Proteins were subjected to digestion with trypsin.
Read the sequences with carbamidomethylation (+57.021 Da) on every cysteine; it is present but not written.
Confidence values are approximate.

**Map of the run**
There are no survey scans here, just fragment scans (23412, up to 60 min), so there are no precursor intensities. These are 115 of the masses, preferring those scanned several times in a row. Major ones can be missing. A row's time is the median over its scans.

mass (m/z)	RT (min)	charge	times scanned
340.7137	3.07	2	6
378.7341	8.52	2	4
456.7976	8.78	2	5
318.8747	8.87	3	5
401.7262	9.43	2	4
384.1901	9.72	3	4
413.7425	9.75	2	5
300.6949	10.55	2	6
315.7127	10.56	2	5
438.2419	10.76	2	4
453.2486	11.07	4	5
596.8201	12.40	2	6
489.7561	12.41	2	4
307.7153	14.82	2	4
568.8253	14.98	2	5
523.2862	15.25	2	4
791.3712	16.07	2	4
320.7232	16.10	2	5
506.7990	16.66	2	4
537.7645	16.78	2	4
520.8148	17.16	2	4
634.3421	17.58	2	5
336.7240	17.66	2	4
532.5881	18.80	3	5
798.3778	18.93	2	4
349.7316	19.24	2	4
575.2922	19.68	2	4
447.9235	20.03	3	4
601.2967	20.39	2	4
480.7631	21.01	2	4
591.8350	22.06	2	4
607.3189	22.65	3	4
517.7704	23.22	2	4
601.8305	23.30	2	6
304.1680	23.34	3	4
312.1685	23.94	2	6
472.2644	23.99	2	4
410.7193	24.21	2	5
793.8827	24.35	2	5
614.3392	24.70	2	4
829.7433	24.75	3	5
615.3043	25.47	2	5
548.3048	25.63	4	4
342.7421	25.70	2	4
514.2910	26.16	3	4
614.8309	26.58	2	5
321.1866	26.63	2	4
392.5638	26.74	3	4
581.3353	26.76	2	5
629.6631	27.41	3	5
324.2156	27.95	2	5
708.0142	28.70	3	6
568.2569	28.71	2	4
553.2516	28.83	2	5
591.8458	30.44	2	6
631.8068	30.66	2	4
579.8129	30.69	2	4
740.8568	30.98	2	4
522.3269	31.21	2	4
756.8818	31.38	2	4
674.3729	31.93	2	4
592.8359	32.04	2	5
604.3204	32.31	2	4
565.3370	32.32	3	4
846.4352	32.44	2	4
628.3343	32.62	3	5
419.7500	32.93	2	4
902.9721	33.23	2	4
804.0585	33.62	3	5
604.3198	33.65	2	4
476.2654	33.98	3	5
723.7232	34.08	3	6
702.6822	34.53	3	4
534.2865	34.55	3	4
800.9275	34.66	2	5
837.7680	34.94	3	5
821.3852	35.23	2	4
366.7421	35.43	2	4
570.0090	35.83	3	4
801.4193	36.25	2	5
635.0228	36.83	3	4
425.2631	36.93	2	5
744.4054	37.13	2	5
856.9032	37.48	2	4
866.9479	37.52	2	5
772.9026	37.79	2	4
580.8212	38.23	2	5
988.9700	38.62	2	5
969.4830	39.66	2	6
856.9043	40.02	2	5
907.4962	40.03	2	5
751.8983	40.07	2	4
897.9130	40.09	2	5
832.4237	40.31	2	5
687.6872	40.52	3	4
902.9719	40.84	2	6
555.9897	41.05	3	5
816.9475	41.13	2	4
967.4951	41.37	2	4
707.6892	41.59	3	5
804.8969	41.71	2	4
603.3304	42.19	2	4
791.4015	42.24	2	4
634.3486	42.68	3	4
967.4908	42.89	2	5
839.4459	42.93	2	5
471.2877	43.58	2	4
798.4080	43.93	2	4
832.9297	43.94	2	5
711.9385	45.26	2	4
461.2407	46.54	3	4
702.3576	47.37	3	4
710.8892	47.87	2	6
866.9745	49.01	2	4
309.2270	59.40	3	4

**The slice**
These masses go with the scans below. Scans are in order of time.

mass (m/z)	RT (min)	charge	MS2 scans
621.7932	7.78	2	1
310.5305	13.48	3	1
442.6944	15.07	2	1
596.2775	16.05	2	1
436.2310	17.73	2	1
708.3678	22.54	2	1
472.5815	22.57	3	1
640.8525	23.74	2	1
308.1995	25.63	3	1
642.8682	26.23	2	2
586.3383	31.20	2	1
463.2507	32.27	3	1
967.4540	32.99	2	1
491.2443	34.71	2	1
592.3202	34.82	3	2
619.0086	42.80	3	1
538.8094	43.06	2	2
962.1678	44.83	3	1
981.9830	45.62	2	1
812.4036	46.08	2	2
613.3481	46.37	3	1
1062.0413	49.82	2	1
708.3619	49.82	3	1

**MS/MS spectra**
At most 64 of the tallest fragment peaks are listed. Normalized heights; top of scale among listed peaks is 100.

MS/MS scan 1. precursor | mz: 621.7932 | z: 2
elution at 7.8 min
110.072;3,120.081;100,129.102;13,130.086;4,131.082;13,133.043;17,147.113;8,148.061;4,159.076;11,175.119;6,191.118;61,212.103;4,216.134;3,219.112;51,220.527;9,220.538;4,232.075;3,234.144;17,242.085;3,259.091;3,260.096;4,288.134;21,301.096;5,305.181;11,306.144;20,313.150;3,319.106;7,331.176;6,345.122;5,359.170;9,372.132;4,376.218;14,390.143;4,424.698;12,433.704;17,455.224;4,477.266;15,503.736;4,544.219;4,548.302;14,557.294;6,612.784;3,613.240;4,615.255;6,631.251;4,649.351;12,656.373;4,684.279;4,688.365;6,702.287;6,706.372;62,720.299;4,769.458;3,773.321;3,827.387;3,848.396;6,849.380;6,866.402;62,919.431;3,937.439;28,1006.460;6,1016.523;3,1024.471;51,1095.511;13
ID: FASACGTATAASK (99%)
Peak labels: y1 147.113, y2 234.144, y3 305.181, y4 376.218, y5 477.266, y6 548.302, y7 649.351, y8 706.372, y9 866.402, y9^2 433.704, y10 937.439, y11 1024.471, y12 1095.511, b2 219.112, b3 306.144, y1-18 129.102, y1-17 130.086, y2-18 216.134, y8-18 688.365, y9-18 848.396, y9-17 849.380, y9-18^2 424.698, y10-18 919.431, y11-18 1006.460, y11-18^2 503.736, b3-18 288.134, b4-18 359.170, a2 191.118, p-18^2 612.784, int. AS-28 131.082, int. AS 159.076, int. AC 232.075, int. SAC-18 301.096, int. SAC 319.106, int. ASAC 390.143, imm. F 120.081, imm. C(cam) 133.043

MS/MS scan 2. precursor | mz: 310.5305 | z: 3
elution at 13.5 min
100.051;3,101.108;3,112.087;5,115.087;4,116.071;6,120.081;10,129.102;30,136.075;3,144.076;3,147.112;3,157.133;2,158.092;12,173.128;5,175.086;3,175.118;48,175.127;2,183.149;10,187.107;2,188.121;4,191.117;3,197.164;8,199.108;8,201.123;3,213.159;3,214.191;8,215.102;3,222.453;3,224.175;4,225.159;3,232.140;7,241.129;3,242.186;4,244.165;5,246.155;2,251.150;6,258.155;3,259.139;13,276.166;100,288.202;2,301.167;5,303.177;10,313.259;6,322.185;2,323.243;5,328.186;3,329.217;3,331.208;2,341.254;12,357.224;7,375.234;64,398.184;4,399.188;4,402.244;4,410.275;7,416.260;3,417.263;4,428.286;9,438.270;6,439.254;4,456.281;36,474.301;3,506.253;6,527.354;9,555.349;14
ID: KIVDVVTR (99%)
Peak labels: y1 175.118, y2 276.166, y3 375.234, y3^2 188.121, y4 474.301, b2 242.186, b3 341.254, b4 456.281, b5 555.349, y1-17 158.092, y2-18 258.155, y2-17 259.139, y3-18 357.224, b2-18 224.175, b2-17 225.159, b3-18 323.243, b4-18 438.270, b4-17 439.254, a1 101.108, a2 214.191, a3 313.259, a4 428.286, a5 527.354, int. VT-28 173.128, int. VD-28 187.107, int. VT 201.123, int. IV 213.159, int. VD 215.102, int. IVD 328.186, imm. R-17 112.087

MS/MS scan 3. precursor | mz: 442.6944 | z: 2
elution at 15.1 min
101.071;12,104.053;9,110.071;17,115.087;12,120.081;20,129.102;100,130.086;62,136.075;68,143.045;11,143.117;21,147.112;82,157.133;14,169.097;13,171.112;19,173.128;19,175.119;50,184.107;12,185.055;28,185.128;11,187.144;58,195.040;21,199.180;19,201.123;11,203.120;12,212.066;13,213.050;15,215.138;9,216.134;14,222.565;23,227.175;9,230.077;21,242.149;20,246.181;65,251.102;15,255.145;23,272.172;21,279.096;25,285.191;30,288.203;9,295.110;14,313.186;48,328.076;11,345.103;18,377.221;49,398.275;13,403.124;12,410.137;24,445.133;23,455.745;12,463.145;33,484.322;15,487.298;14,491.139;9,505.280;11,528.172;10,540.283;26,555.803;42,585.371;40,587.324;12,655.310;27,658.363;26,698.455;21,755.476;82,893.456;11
ID: DNDYMVK (95%)
Peak labels: y1 147.112, y2 246.181, y3 377.221, y4 540.283, y5 655.310, b2 230.077, b3 345.103, y1-18 129.102, y1-17 130.086, b2-18 212.066, b2-17 213.050, b3-17 328.076, b4-17 491.139, int. DYM 410.137, imm. M 104.053, imm. Y 136.075

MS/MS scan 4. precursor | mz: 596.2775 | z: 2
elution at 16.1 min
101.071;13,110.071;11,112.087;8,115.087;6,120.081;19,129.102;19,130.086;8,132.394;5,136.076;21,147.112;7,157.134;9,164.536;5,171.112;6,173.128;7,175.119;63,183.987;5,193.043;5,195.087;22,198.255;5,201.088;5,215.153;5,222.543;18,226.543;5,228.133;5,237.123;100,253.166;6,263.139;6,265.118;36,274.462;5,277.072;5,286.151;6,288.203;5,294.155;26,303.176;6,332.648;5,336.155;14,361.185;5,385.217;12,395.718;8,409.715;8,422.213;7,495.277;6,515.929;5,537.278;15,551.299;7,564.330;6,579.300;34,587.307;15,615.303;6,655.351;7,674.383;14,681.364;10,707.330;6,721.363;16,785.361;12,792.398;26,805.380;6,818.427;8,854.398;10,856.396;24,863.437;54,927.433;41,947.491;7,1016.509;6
ID: TYAATM[Oxidation]SFQR (90%)
Peak labels: y1 175.119, y2 303.176, y4 537.278, y6 785.361, y7 856.396, y8 927.433, b2 265.118, b3 336.155, y2-17 286.151, y6-64 721.363, y7-64 792.398, y8-64 863.437, a2 237.123, imm. Q 101.071, imm. R-17 112.087, imm. F 120.081, imm. Y 136.076

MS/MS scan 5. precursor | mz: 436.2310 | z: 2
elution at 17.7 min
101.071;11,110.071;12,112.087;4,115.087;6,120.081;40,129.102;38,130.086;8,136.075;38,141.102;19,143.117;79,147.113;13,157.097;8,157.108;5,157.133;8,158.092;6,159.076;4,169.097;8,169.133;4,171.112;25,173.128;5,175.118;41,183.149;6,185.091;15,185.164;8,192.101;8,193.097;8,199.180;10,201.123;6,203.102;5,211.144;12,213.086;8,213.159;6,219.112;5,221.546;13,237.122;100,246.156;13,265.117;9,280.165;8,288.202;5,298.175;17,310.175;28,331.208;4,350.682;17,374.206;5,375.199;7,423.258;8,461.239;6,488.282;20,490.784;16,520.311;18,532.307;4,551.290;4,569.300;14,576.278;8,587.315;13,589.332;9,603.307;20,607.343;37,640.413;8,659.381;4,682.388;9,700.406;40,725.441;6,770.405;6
ID: TYSPLYK (98%)
Peak labels: y1 147.113, y2 310.175, y3 423.258, y4 520.311, y5 607.343, y6 770.405, b2 265.117, y1-18 129.102, y1-17 130.086, y5-18 589.332, a2 237.122, int. SPL-18 280.165, int. SPL 298.175, int. PLY 374.206, int. YSPL 461.239, imm. Y 136.075

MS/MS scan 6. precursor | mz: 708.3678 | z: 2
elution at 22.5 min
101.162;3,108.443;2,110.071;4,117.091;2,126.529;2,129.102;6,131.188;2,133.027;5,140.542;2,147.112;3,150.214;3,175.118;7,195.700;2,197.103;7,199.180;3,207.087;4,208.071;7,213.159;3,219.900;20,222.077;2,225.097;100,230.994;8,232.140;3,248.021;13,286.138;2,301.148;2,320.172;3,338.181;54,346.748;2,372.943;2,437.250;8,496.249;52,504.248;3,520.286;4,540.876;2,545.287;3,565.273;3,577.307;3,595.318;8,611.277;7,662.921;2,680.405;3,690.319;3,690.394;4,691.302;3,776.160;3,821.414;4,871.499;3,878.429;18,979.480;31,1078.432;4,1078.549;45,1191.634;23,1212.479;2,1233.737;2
ID: SHIVTGLPDTYGR (99%)
Peak labels: y1 175.118, y2 232.140, y4 496.249, y5 611.277, y7 821.414, y8 878.429, y9 979.480, y10 1078.549, y11 1191.634, b2 225.097, b3 338.181, b4 437.250, b6 595.318, y6-18 690.319, y6-17 691.302, b2-18 207.087, b3-18 320.172, b5-18 520.286, b6-18 577.307, b7-18 690.394, a2 197.103, int. IV 213.159, imm. H 110.071

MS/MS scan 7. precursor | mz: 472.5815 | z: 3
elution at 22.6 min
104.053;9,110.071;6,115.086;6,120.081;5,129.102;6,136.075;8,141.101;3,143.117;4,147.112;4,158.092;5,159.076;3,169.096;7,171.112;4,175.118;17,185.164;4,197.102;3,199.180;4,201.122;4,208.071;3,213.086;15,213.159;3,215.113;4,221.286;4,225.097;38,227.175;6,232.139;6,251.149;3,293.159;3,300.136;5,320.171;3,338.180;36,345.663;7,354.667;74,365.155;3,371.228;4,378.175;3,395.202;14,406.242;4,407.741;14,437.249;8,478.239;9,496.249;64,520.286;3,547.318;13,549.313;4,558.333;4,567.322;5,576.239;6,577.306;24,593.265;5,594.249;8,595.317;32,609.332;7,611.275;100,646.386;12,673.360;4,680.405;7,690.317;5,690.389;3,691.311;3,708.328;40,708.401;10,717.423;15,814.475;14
Same neutral mass as scan 6, at another charge and at about the same time. The peaks in common include that scan's b2, b3, b4, b6, y1, y2, y4 and y5.
ID: SHIVTGLPDTYGR (99%)
Peak labels: y1 175.118, y2 232.139, y3 395.202, y4 496.249, y5 611.275, y6 708.328, y6^2 354.667, b2 225.097, b3 338.180, b4 437.249, b6 595.317, b7 708.401, y1-17 158.092, y2-17 215.113, y3-17 378.175, y4-18 478.239, y5-18 593.265, y5-17 594.249, y6-18 690.317, y6-18^2 345.663, b3-18 320.171, b5-18 520.286, b6-18 577.306, b7-18 690.389, a2 197.102, a6 567.322, a7 680.405, int. GL-28 143.117, int. TG 159.076, int. GL 171.112, int. IV-28 185.164, int. VT 201.122, int. PD 213.086, int. IV 213.159, int. HI 251.149, int. IVTG 371.228, imm. H 110.071, imm. Y 136.075

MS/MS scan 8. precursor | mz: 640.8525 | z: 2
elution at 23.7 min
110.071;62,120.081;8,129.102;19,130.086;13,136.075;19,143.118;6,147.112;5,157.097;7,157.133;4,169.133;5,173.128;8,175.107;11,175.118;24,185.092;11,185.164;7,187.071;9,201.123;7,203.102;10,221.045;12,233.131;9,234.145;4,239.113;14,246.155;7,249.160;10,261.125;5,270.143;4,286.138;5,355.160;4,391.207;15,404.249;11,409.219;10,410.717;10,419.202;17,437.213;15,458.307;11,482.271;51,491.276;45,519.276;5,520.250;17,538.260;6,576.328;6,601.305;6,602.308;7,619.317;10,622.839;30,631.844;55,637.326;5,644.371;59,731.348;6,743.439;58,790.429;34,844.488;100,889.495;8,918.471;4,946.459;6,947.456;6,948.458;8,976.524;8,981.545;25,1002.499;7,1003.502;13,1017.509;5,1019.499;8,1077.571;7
ID: EGIHTVGELVAR (99%)
Peak labels: y1 175.118, y2 246.155, y4 458.307, y6 644.371, y7 743.439, y8 844.488, y9 981.545, y9^2 491.276, y11^2 576.328, b2 187.071, b4 437.213, b5 538.260, b6 637.326, y9-18^2 482.271, b4-18 419.202, b5-18 520.250, b6-18 619.317, b9-18 918.471, a4 409.219, p-18^2 631.844, int. VG-28 129.102, int. VG 157.097, int. TV-28 173.128, int. TV 201.123, int. HT 239.113, int. VGE 286.138, imm. H 110.071

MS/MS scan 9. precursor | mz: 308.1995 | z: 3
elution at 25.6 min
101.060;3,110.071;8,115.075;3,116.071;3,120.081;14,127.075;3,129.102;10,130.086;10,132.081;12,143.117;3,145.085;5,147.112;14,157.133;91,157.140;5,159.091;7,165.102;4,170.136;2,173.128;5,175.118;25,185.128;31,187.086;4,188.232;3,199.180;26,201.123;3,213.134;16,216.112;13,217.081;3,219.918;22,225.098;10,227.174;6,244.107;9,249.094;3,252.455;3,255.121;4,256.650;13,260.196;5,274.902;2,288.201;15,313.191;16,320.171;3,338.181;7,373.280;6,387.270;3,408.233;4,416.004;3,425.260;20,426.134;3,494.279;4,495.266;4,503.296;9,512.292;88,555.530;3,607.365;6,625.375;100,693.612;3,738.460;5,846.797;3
ID: LAILSHLR (99%)
Peak labels: y1 175.118, y2 288.201, y3 425.260, y3^2 213.134, y4 512.292, y4^2 256.650, y5 625.375, y5^2 313.191, y6 738.460, b2 185.128, y3-17 408.233, y4-18 494.279, y4-17 495.266, y5-18 607.365, a2 157.133, int. LS-28 173.128, int. IL-28 199.180, int. LS 201.123, int. SH 225.098, int. IL 227.174, int. LSH-18 320.171, int. LSH 338.181, imm. H 110.071

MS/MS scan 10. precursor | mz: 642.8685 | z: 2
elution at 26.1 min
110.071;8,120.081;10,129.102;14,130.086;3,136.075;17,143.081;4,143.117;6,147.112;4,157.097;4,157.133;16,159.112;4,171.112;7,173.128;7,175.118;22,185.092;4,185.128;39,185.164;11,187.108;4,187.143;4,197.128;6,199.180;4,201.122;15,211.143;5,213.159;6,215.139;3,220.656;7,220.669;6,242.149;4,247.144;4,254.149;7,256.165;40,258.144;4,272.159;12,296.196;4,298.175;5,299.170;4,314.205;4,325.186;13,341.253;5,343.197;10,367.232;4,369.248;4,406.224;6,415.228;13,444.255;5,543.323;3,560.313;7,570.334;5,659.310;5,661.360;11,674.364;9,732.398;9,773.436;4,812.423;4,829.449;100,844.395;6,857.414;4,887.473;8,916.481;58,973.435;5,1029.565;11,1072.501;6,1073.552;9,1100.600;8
ID: LAALSPATGSGALR (99%)
Peak labels: y1 175.118, y6 560.313, y7 661.360, y8 732.398, y9 829.449, y9^2 415.228, y10 916.481, y11 1029.565, y12 1100.600, b2 185.128, b3 256.165, b4 369.248, y9-17 812.423, y9-18^2 406.224, a2 157.133, a4 341.253, int. AA 143.081, int. SP-28 157.097, int. LS-28 173.128, int. SP 185.092, int. LS 201.122, int. GAL 242.149, int. ALS-18 254.149, int. ALS 272.159, int. LSP 298.175, int. AALS 343.197

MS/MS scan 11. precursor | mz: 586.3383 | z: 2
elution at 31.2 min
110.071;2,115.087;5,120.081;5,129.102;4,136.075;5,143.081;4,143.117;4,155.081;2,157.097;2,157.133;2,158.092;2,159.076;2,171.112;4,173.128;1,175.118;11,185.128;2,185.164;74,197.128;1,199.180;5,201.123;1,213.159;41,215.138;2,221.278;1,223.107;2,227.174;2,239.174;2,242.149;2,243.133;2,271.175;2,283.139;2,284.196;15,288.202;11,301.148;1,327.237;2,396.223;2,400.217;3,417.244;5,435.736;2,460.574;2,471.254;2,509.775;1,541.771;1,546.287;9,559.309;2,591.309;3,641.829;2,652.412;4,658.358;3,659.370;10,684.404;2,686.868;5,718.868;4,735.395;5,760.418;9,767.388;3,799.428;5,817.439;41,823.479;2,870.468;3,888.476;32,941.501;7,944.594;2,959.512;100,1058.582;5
ID: LVAAGTIEELR (99%)
Peak labels: y1 175.118, y2 288.202, y3 417.244, y4 546.287, y5 659.370, y6 760.418, y7 817.439, y8 888.476, y9 959.512, y10 1058.582, b2 213.159, b3 284.196, y1-17 158.092, y2-17 271.175, y3-17 400.217, y7-18 799.428, y8-18 870.468, y8-18^2 435.736, y9-18 941.501, y9-18^2 471.254, a2 185.164, int. AA-28 115.087, int. AA 143.081, int. VA-28 143.117, int. GT 159.076, int. VA 171.112, int. TI-18 197.128, int. TI 215.138, int. VAA 242.149, int. IE 243.133, int. AAGT 301.148

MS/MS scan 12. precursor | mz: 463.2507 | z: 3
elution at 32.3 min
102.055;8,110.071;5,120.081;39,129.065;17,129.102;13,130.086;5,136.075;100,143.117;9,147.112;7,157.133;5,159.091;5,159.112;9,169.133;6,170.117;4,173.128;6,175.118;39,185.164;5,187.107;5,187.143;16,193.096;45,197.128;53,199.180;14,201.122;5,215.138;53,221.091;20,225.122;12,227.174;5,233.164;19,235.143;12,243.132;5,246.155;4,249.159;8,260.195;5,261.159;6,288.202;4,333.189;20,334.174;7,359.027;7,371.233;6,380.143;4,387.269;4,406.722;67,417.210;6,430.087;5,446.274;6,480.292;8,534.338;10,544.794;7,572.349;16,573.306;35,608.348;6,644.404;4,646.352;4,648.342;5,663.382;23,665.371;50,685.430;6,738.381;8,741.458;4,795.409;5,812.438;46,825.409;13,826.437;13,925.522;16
ID: EIGYLFGQYK[Methyl]R (90%)
Peak labels: y1 175.118, y3 480.292, y4 608.348, y5 665.371, y5^2 333.189, y6 812.438, y6^2 406.722, y7 925.522, y8^2 544.794, y9^2 573.306, b2 243.132, y5-17 648.342, y6-17 795.409, b2-18 225.122, a1 102.055, a2 215.138, int. GY-28 193.096, int. GY 221.091, int. LF-28 233.164, int. LF 261.159, int. IGY 334.174, imm. F 120.081, imm. Y 136.075

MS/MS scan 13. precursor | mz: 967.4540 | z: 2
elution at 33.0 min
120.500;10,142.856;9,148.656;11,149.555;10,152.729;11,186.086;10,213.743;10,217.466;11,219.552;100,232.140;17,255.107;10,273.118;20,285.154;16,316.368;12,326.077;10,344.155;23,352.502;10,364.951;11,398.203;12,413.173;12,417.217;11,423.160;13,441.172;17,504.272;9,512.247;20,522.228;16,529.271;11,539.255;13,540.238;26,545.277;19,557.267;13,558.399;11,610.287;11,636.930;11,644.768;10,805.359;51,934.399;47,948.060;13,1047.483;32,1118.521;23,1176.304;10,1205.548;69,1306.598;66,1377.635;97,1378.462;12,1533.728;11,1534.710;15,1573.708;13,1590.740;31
ID: ASNAGGVATSALEMEQNAGR (99%)
Peak labels: y2 232.140, y4 417.217, y5 545.277, y7 805.359, y8 934.399, y9 1047.483, y10 1118.521, y11 1205.548, y12 1306.598, y13 1377.635, y15 1533.728, y16 1590.740, b3 273.118, b4 344.155, b7 557.267, y16-17 1573.708, b3-18 255.107, b6-17 441.172, b7-18 539.255, b7-17 540.238, b8-18 610.287, a7 529.271, int. NA 186.086, int. AGGV 285.154

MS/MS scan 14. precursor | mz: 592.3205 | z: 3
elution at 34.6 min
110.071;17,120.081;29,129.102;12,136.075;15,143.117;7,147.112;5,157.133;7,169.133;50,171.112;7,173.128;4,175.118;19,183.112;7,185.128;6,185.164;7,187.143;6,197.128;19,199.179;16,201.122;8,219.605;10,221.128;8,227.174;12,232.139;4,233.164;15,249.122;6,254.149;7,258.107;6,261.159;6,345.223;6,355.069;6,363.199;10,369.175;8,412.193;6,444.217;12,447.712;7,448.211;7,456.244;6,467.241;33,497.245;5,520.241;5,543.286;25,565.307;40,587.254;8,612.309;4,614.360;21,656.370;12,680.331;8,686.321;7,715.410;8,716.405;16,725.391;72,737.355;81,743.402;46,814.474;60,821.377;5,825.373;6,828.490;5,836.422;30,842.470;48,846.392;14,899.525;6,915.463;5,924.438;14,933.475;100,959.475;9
ID: RTGEVLSVPVGDGYLGR (99%)
Peak labels: y1 175.118, y2 232.139, y3 345.223, y5 565.307, y6 680.331, y7 737.355, y8 836.422, y9 933.475, y9^2 467.241, b4 444.217, b5 543.286, b6 656.370, b7 743.402, b8 842.470, y9-18 915.463, b7-18 725.391, b7-18^2 363.199, a7 715.410, a8 814.474, int. LG-28 143.117, int. VP-28 169.133, int. LG 171.112, int. LS-28 173.128, int. LS-18 183.112, int. VP 197.128, int. LS 201.122, int. PVG 254.149, int. PVGD 369.175, imm. Y 136.075

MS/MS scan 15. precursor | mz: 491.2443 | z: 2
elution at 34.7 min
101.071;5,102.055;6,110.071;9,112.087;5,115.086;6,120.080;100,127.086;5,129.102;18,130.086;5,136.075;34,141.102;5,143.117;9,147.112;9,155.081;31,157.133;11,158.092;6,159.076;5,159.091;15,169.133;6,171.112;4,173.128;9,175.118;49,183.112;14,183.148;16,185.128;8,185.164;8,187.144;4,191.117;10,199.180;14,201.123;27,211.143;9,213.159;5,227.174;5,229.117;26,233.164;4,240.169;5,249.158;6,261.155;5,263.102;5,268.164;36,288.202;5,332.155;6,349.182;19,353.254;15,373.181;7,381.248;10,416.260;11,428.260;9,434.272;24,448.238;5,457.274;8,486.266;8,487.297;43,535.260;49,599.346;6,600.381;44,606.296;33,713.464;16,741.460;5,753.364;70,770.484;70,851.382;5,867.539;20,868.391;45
ID: IDFAWSSR (98%)
Peak labels: y1 175.118, y3 349.182, y4 535.260, y5 606.296, y6 753.364, y7 868.391, b2 229.117, y1-17 158.092, y3-17 332.155, a2 201.123, int. DF 263.102, imm. R-17 112.087, imm. F 120.080, imm. W 159.091

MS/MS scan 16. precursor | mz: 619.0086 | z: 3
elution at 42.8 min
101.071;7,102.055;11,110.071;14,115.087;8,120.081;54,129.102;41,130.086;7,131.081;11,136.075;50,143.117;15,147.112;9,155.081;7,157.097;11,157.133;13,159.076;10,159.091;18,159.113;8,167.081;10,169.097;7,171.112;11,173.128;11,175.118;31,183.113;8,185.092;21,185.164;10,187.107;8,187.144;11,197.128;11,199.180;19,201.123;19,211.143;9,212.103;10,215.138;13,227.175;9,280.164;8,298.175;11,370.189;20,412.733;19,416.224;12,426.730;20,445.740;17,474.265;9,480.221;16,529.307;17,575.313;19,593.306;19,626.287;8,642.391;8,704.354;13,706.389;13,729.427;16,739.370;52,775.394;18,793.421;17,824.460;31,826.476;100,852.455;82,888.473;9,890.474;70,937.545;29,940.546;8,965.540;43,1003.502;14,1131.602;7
ID: IN[Deamidated]RPEQLIPSLLSAM[Oxidation]R (50%); INRPEQ[Deamidated]LIPSLLSAM[Oxidation]R (45%)
Too few site-determining ions to place the modification firmly.
Peak labels under the best match: y1 175.118, y4 480.221, y5 593.306, y6 706.389, y7 793.421, y8 890.474, y8^2 445.740, b6 739.370, b6^2 370.189, b7 852.455, b7^2 426.730, b8 965.540, b10^2 575.313, y4-64 416.224, y5-64 529.307, y6-64 642.391, y7-64 729.427, y8-64 826.476, b8-18^2 474.265, b10-18 1131.602, a2 201.123, a7 824.460, a8 937.545, int. IPS-18 280.164, int. IPS 298.175, imm. Q 101.071, imm. E 102.055

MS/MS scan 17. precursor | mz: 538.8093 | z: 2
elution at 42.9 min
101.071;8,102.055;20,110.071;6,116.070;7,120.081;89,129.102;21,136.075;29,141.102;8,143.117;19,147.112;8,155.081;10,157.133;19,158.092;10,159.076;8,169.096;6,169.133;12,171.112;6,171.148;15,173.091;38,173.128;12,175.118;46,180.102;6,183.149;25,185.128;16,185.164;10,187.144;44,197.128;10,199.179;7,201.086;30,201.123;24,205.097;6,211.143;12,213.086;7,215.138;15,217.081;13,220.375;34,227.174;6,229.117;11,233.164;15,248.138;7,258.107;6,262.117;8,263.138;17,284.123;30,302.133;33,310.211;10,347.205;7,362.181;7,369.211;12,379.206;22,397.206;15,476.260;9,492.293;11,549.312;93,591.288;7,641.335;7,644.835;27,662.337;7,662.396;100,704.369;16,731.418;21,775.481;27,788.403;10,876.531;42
ID: AETILGIGFR (99%)
Peak labels: y1 175.118, y3 379.206, y4 492.293, y5 549.312, y6 662.396, y7 775.481, y8 876.531, b2 201.086, b3 302.133, y1-17 158.092, y3-17 362.181, b3-18 284.123, b4-18 397.206, a2 173.091, int. LG-28 143.117, int. LG 171.112, int. TI-28 187.144, int. TI-18 197.128, int. IL-28 199.179, int. GF 205.097, int. TI 215.138, int. IL 227.174, imm. E 102.055, imm. F 120.081

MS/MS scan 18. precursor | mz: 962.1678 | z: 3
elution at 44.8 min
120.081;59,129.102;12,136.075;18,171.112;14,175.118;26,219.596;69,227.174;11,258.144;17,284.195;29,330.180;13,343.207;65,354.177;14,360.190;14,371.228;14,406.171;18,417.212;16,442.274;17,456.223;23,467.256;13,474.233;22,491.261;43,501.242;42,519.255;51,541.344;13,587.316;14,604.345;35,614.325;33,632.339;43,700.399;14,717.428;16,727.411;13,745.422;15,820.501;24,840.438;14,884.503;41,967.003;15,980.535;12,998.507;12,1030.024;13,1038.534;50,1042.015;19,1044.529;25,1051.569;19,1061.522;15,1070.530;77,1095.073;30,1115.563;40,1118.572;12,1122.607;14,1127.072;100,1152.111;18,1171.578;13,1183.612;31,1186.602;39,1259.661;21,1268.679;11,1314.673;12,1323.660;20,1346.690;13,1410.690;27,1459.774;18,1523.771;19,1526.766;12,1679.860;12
ID: GGFSGLLLGSVSQ[Deamidated]GVLSHASCPVMVVPAR isolated at M+1 (75%); GGFSGLLLGSVSQGVLSHASCPVMVVPAR isolated at M+2 (15%)
The 1 Da shift has two readings: isotope or deamidation.
Peak labels under the best match: y1 175.118, y3 343.207, y4 442.274, y5 541.344, y10 1115.563, y11 1186.602, y12 1323.660, y13 1410.690, y14 1523.771, y16 1679.860, y16^2 840.438, b5 406.171, b6 519.255, b7 632.339, b8 745.422, y21-17^2 1061.522, y25-17^2 1259.661, b6-18 501.242, b7-18 614.325, b8-18 727.411, a6 491.261, a7 604.345, a8 717.428, int. SGL 258.144, int. GLL 284.195, int. SGLL 371.228, imm. F 120.081

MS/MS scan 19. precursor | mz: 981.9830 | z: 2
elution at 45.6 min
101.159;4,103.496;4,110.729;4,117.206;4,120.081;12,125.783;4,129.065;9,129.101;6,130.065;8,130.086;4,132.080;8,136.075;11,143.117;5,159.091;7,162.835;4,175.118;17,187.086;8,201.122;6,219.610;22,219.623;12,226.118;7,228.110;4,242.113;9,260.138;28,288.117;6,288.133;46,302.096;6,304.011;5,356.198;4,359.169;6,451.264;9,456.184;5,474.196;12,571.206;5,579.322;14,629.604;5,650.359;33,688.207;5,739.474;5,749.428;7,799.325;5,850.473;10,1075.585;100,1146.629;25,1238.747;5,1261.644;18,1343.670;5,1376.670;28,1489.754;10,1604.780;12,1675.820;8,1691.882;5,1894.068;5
ID: TWADLDDAPQTVAGAYLR (99%)
Peak labels: y1 175.118, y3 451.264, y5 579.322, y6 650.359, y7 749.428, y8 850.473, y10 1075.585, y11 1146.629, y12 1261.644, y13 1376.670, y14 1489.754, y15 1604.780, y16 1675.820, b2 288.133, b3 359.169, b4 474.196, b4-18 456.184, b7-18 799.325, a2 260.138, int. AG 129.065, int. TV 201.122, int. PQ 226.118, int. DDA 302.096, imm. Y 136.075, imm. W 159.091

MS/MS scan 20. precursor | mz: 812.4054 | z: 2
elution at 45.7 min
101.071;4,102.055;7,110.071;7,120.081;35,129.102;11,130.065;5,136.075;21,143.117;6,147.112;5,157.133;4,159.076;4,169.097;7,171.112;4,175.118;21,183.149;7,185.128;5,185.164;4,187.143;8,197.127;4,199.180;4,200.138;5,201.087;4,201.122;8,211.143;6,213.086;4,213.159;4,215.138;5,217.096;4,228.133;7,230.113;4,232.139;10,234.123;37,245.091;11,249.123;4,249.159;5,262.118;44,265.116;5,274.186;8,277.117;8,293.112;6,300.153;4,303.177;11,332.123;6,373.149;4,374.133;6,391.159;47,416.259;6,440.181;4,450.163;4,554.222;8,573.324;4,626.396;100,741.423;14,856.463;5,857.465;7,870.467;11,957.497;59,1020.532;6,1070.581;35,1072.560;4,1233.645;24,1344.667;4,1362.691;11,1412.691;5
ID: NFEYLSEDPLLAGR (99%)
Peak labels: y1 175.118, y2 232.139, y3 303.177, y4 416.259, y6 626.396, y7 741.423, y8 870.467, y9 957.497, y10 1070.581, y11 1233.645, y12 1362.691, b2 262.118, b3 391.159, b4 554.222, y12-18 1344.667, b2-17 245.091, b3-18 373.149, b3-17 374.133, a2 234.123, int. LA-28 157.133, int. PL-28 183.149, int. LA 185.128, int. LS 201.122, int. PL 211.143, int. DP 213.086, int. FE-28 249.123, int. EY-28 265.116, int. FE 277.117, int. EY 293.112, int. FEY 440.181, imm. E 102.055, imm. F 120.081, imm. Y 136.075

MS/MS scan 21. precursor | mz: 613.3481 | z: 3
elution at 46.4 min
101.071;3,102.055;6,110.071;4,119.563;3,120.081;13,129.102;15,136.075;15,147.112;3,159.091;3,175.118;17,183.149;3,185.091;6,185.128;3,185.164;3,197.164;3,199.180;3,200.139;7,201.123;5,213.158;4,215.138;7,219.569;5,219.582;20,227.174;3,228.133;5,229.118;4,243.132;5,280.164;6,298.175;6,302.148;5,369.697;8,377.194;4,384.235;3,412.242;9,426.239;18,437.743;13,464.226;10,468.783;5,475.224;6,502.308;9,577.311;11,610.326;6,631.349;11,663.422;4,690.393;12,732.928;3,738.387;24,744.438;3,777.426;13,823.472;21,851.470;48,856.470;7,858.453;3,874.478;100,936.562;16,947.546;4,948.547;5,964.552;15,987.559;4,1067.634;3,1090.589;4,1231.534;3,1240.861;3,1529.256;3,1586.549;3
ID: INRPEQLIPSLLSAMR (99%)
Peak labels: y1 175.118, y3 377.194, y4 464.226, y5 577.311, y6 690.393, y7 777.426, y8 874.478, y8^2 437.743, y9 987.559, b2 228.133, b3 384.235, b5 610.326, b6 738.387, b6^2 369.697, b7 851.470, b7^2 426.239, b8 964.552, y8-18 856.470, a2 200.139, a7 823.472, a8 936.562, int. PS 185.091, int. LI-28 199.180, int. SL 201.123, int. LI 227.174, int. IPS-18 280.164, int. IPS 298.175, imm. Q 101.071, imm. E 102.055

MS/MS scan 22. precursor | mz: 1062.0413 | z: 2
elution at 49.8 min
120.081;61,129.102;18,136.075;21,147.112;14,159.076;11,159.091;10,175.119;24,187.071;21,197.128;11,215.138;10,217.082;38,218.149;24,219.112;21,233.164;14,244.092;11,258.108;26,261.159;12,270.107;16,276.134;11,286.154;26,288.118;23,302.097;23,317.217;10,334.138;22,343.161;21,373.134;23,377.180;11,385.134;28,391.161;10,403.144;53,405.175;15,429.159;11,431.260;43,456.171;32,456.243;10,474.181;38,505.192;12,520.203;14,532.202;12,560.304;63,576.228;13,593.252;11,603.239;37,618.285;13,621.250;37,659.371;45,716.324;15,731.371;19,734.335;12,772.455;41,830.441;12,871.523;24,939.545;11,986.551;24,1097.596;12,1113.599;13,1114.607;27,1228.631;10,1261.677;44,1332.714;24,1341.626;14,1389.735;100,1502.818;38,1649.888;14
ID: TDADAFLGAFQDVLVENVAK (99%)
Peak labels: y1 147.112, y2 218.149, y3 317.217, y4 431.260, y5 560.304, y6 659.371, y7 772.455, y8 871.523, y9 986.551, y10 1114.607, y11 1261.677, y12 1332.714, y13 1389.735, y14 1502.818, y15 1649.888, b2 217.082, b3 288.118, b4 403.144, b5 474.181, b6 621.250, b7 734.335, y1-18 129.102, b3-18 270.107, b4-18 385.134, b5-18 456.171, b6-18 603.239, b7-18 716.324, a6 593.252, int. DA-28 159.076, int. DA 187.071, int. AF 219.112, int. FL-28 233.164, int. QD 244.092, int. ADA 258.108, int. FL 261.159, int. FQ 276.134, int. DAD 302.097, int. DAF 334.138, int. QDV 343.161, int. DADA 373.134, int. FQD 391.161, int. ADAF 405.175, int. QDVL 456.243, imm. F 120.081

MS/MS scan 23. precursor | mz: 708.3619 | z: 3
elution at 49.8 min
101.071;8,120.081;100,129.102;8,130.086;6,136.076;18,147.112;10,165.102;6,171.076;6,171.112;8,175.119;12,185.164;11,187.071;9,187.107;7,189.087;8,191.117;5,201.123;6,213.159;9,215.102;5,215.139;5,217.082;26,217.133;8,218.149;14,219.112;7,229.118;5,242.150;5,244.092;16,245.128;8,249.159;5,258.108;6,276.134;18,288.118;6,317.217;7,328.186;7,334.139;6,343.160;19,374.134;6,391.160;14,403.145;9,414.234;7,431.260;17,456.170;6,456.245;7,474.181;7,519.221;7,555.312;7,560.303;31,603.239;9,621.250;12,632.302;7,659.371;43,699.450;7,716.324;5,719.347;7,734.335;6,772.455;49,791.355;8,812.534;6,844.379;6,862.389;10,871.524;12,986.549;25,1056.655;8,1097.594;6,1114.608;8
The same neutral mass as scan 22, at another charge and at about the same time. Recurring here: scan 22's y3, y4, y5, y6, y7, y8, y9 and y10.
ID: TDADAFLGAFQDVLVENVAK (99%)
Peak labels: y1 147.112, y2 218.149, y3 317.217, y4 431.260, y5 560.303, y6 659.371, y7 772.455, y8 871.524, y9 986.549, y10 1114.608, b2 217.082, b3 288.118, b4 403.145, b5 474.181, b6 621.250, b7 734.335, b8 791.355, b9 862.389, y1-18 129.102, y1-17 130.086, y2-17 201.123, y4-17 414.234, b5-18 456.170, b6-18 603.239, b7-18 716.324, b9-18 844.379, a2 189.087, int. LG 171.112, int. VL-28 185.164, int. DA 187.071, int. DV-28 187.107, int. AF-28 191.117, int. VL 213.159, int. DV 215.102, int. AF 219.112, int. VE 229.118, int. LGA 242.150, int. QD 244.092, int. ADA 258.108, int. FQ 276.134, int. DVL 328.186, int. DAF 334.139, int. QDV 343.160, int. FQD 391.160, int. QDVL 456.245, imm. Q 101.071, imm. F 120.081

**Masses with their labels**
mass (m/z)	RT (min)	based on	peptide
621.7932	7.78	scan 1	FASACGTATAASK
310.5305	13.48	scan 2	KIVDVVTR
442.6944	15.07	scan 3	DNDYMVK
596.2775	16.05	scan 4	TYAATM[Oxidation]SFQR
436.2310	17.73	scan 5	TYSPLYK
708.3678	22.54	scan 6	SHIVTGLPDTYGR
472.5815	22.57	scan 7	SHIVTGLPDTYGR
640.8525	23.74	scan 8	EGIHTVGELVAR
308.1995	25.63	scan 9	LAILSHLR
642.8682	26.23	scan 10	LAALSPATGSGALR
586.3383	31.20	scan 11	LVAAGTIEELR
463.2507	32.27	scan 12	EIGYLFGQYK[Methyl]R
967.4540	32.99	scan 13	ASNAGGVATSALEMEQNAGR
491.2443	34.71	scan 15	IDFAWSSR
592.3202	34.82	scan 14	RTGEVLSVPVGDGYLGR
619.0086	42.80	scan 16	IN[Deamidated]RPEQLIPSLLSAM[Oxidation]R (site uncertain)
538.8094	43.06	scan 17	AETILGIGFR
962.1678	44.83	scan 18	GGFSGLLLGSVSQ[Deamidated]GVLSHASCPVMVVPAR isolated at M+1 (uncertain)
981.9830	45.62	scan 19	TWADLDDAPQTVAGAYLR
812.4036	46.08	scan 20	NFEYLSEDPLLAGR
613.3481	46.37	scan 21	INRPEQLIPSLLSAMR
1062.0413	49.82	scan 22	TDADAFLGAFQDVLVENVAK
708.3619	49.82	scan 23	TDADAFLGAFQDVLVENVAK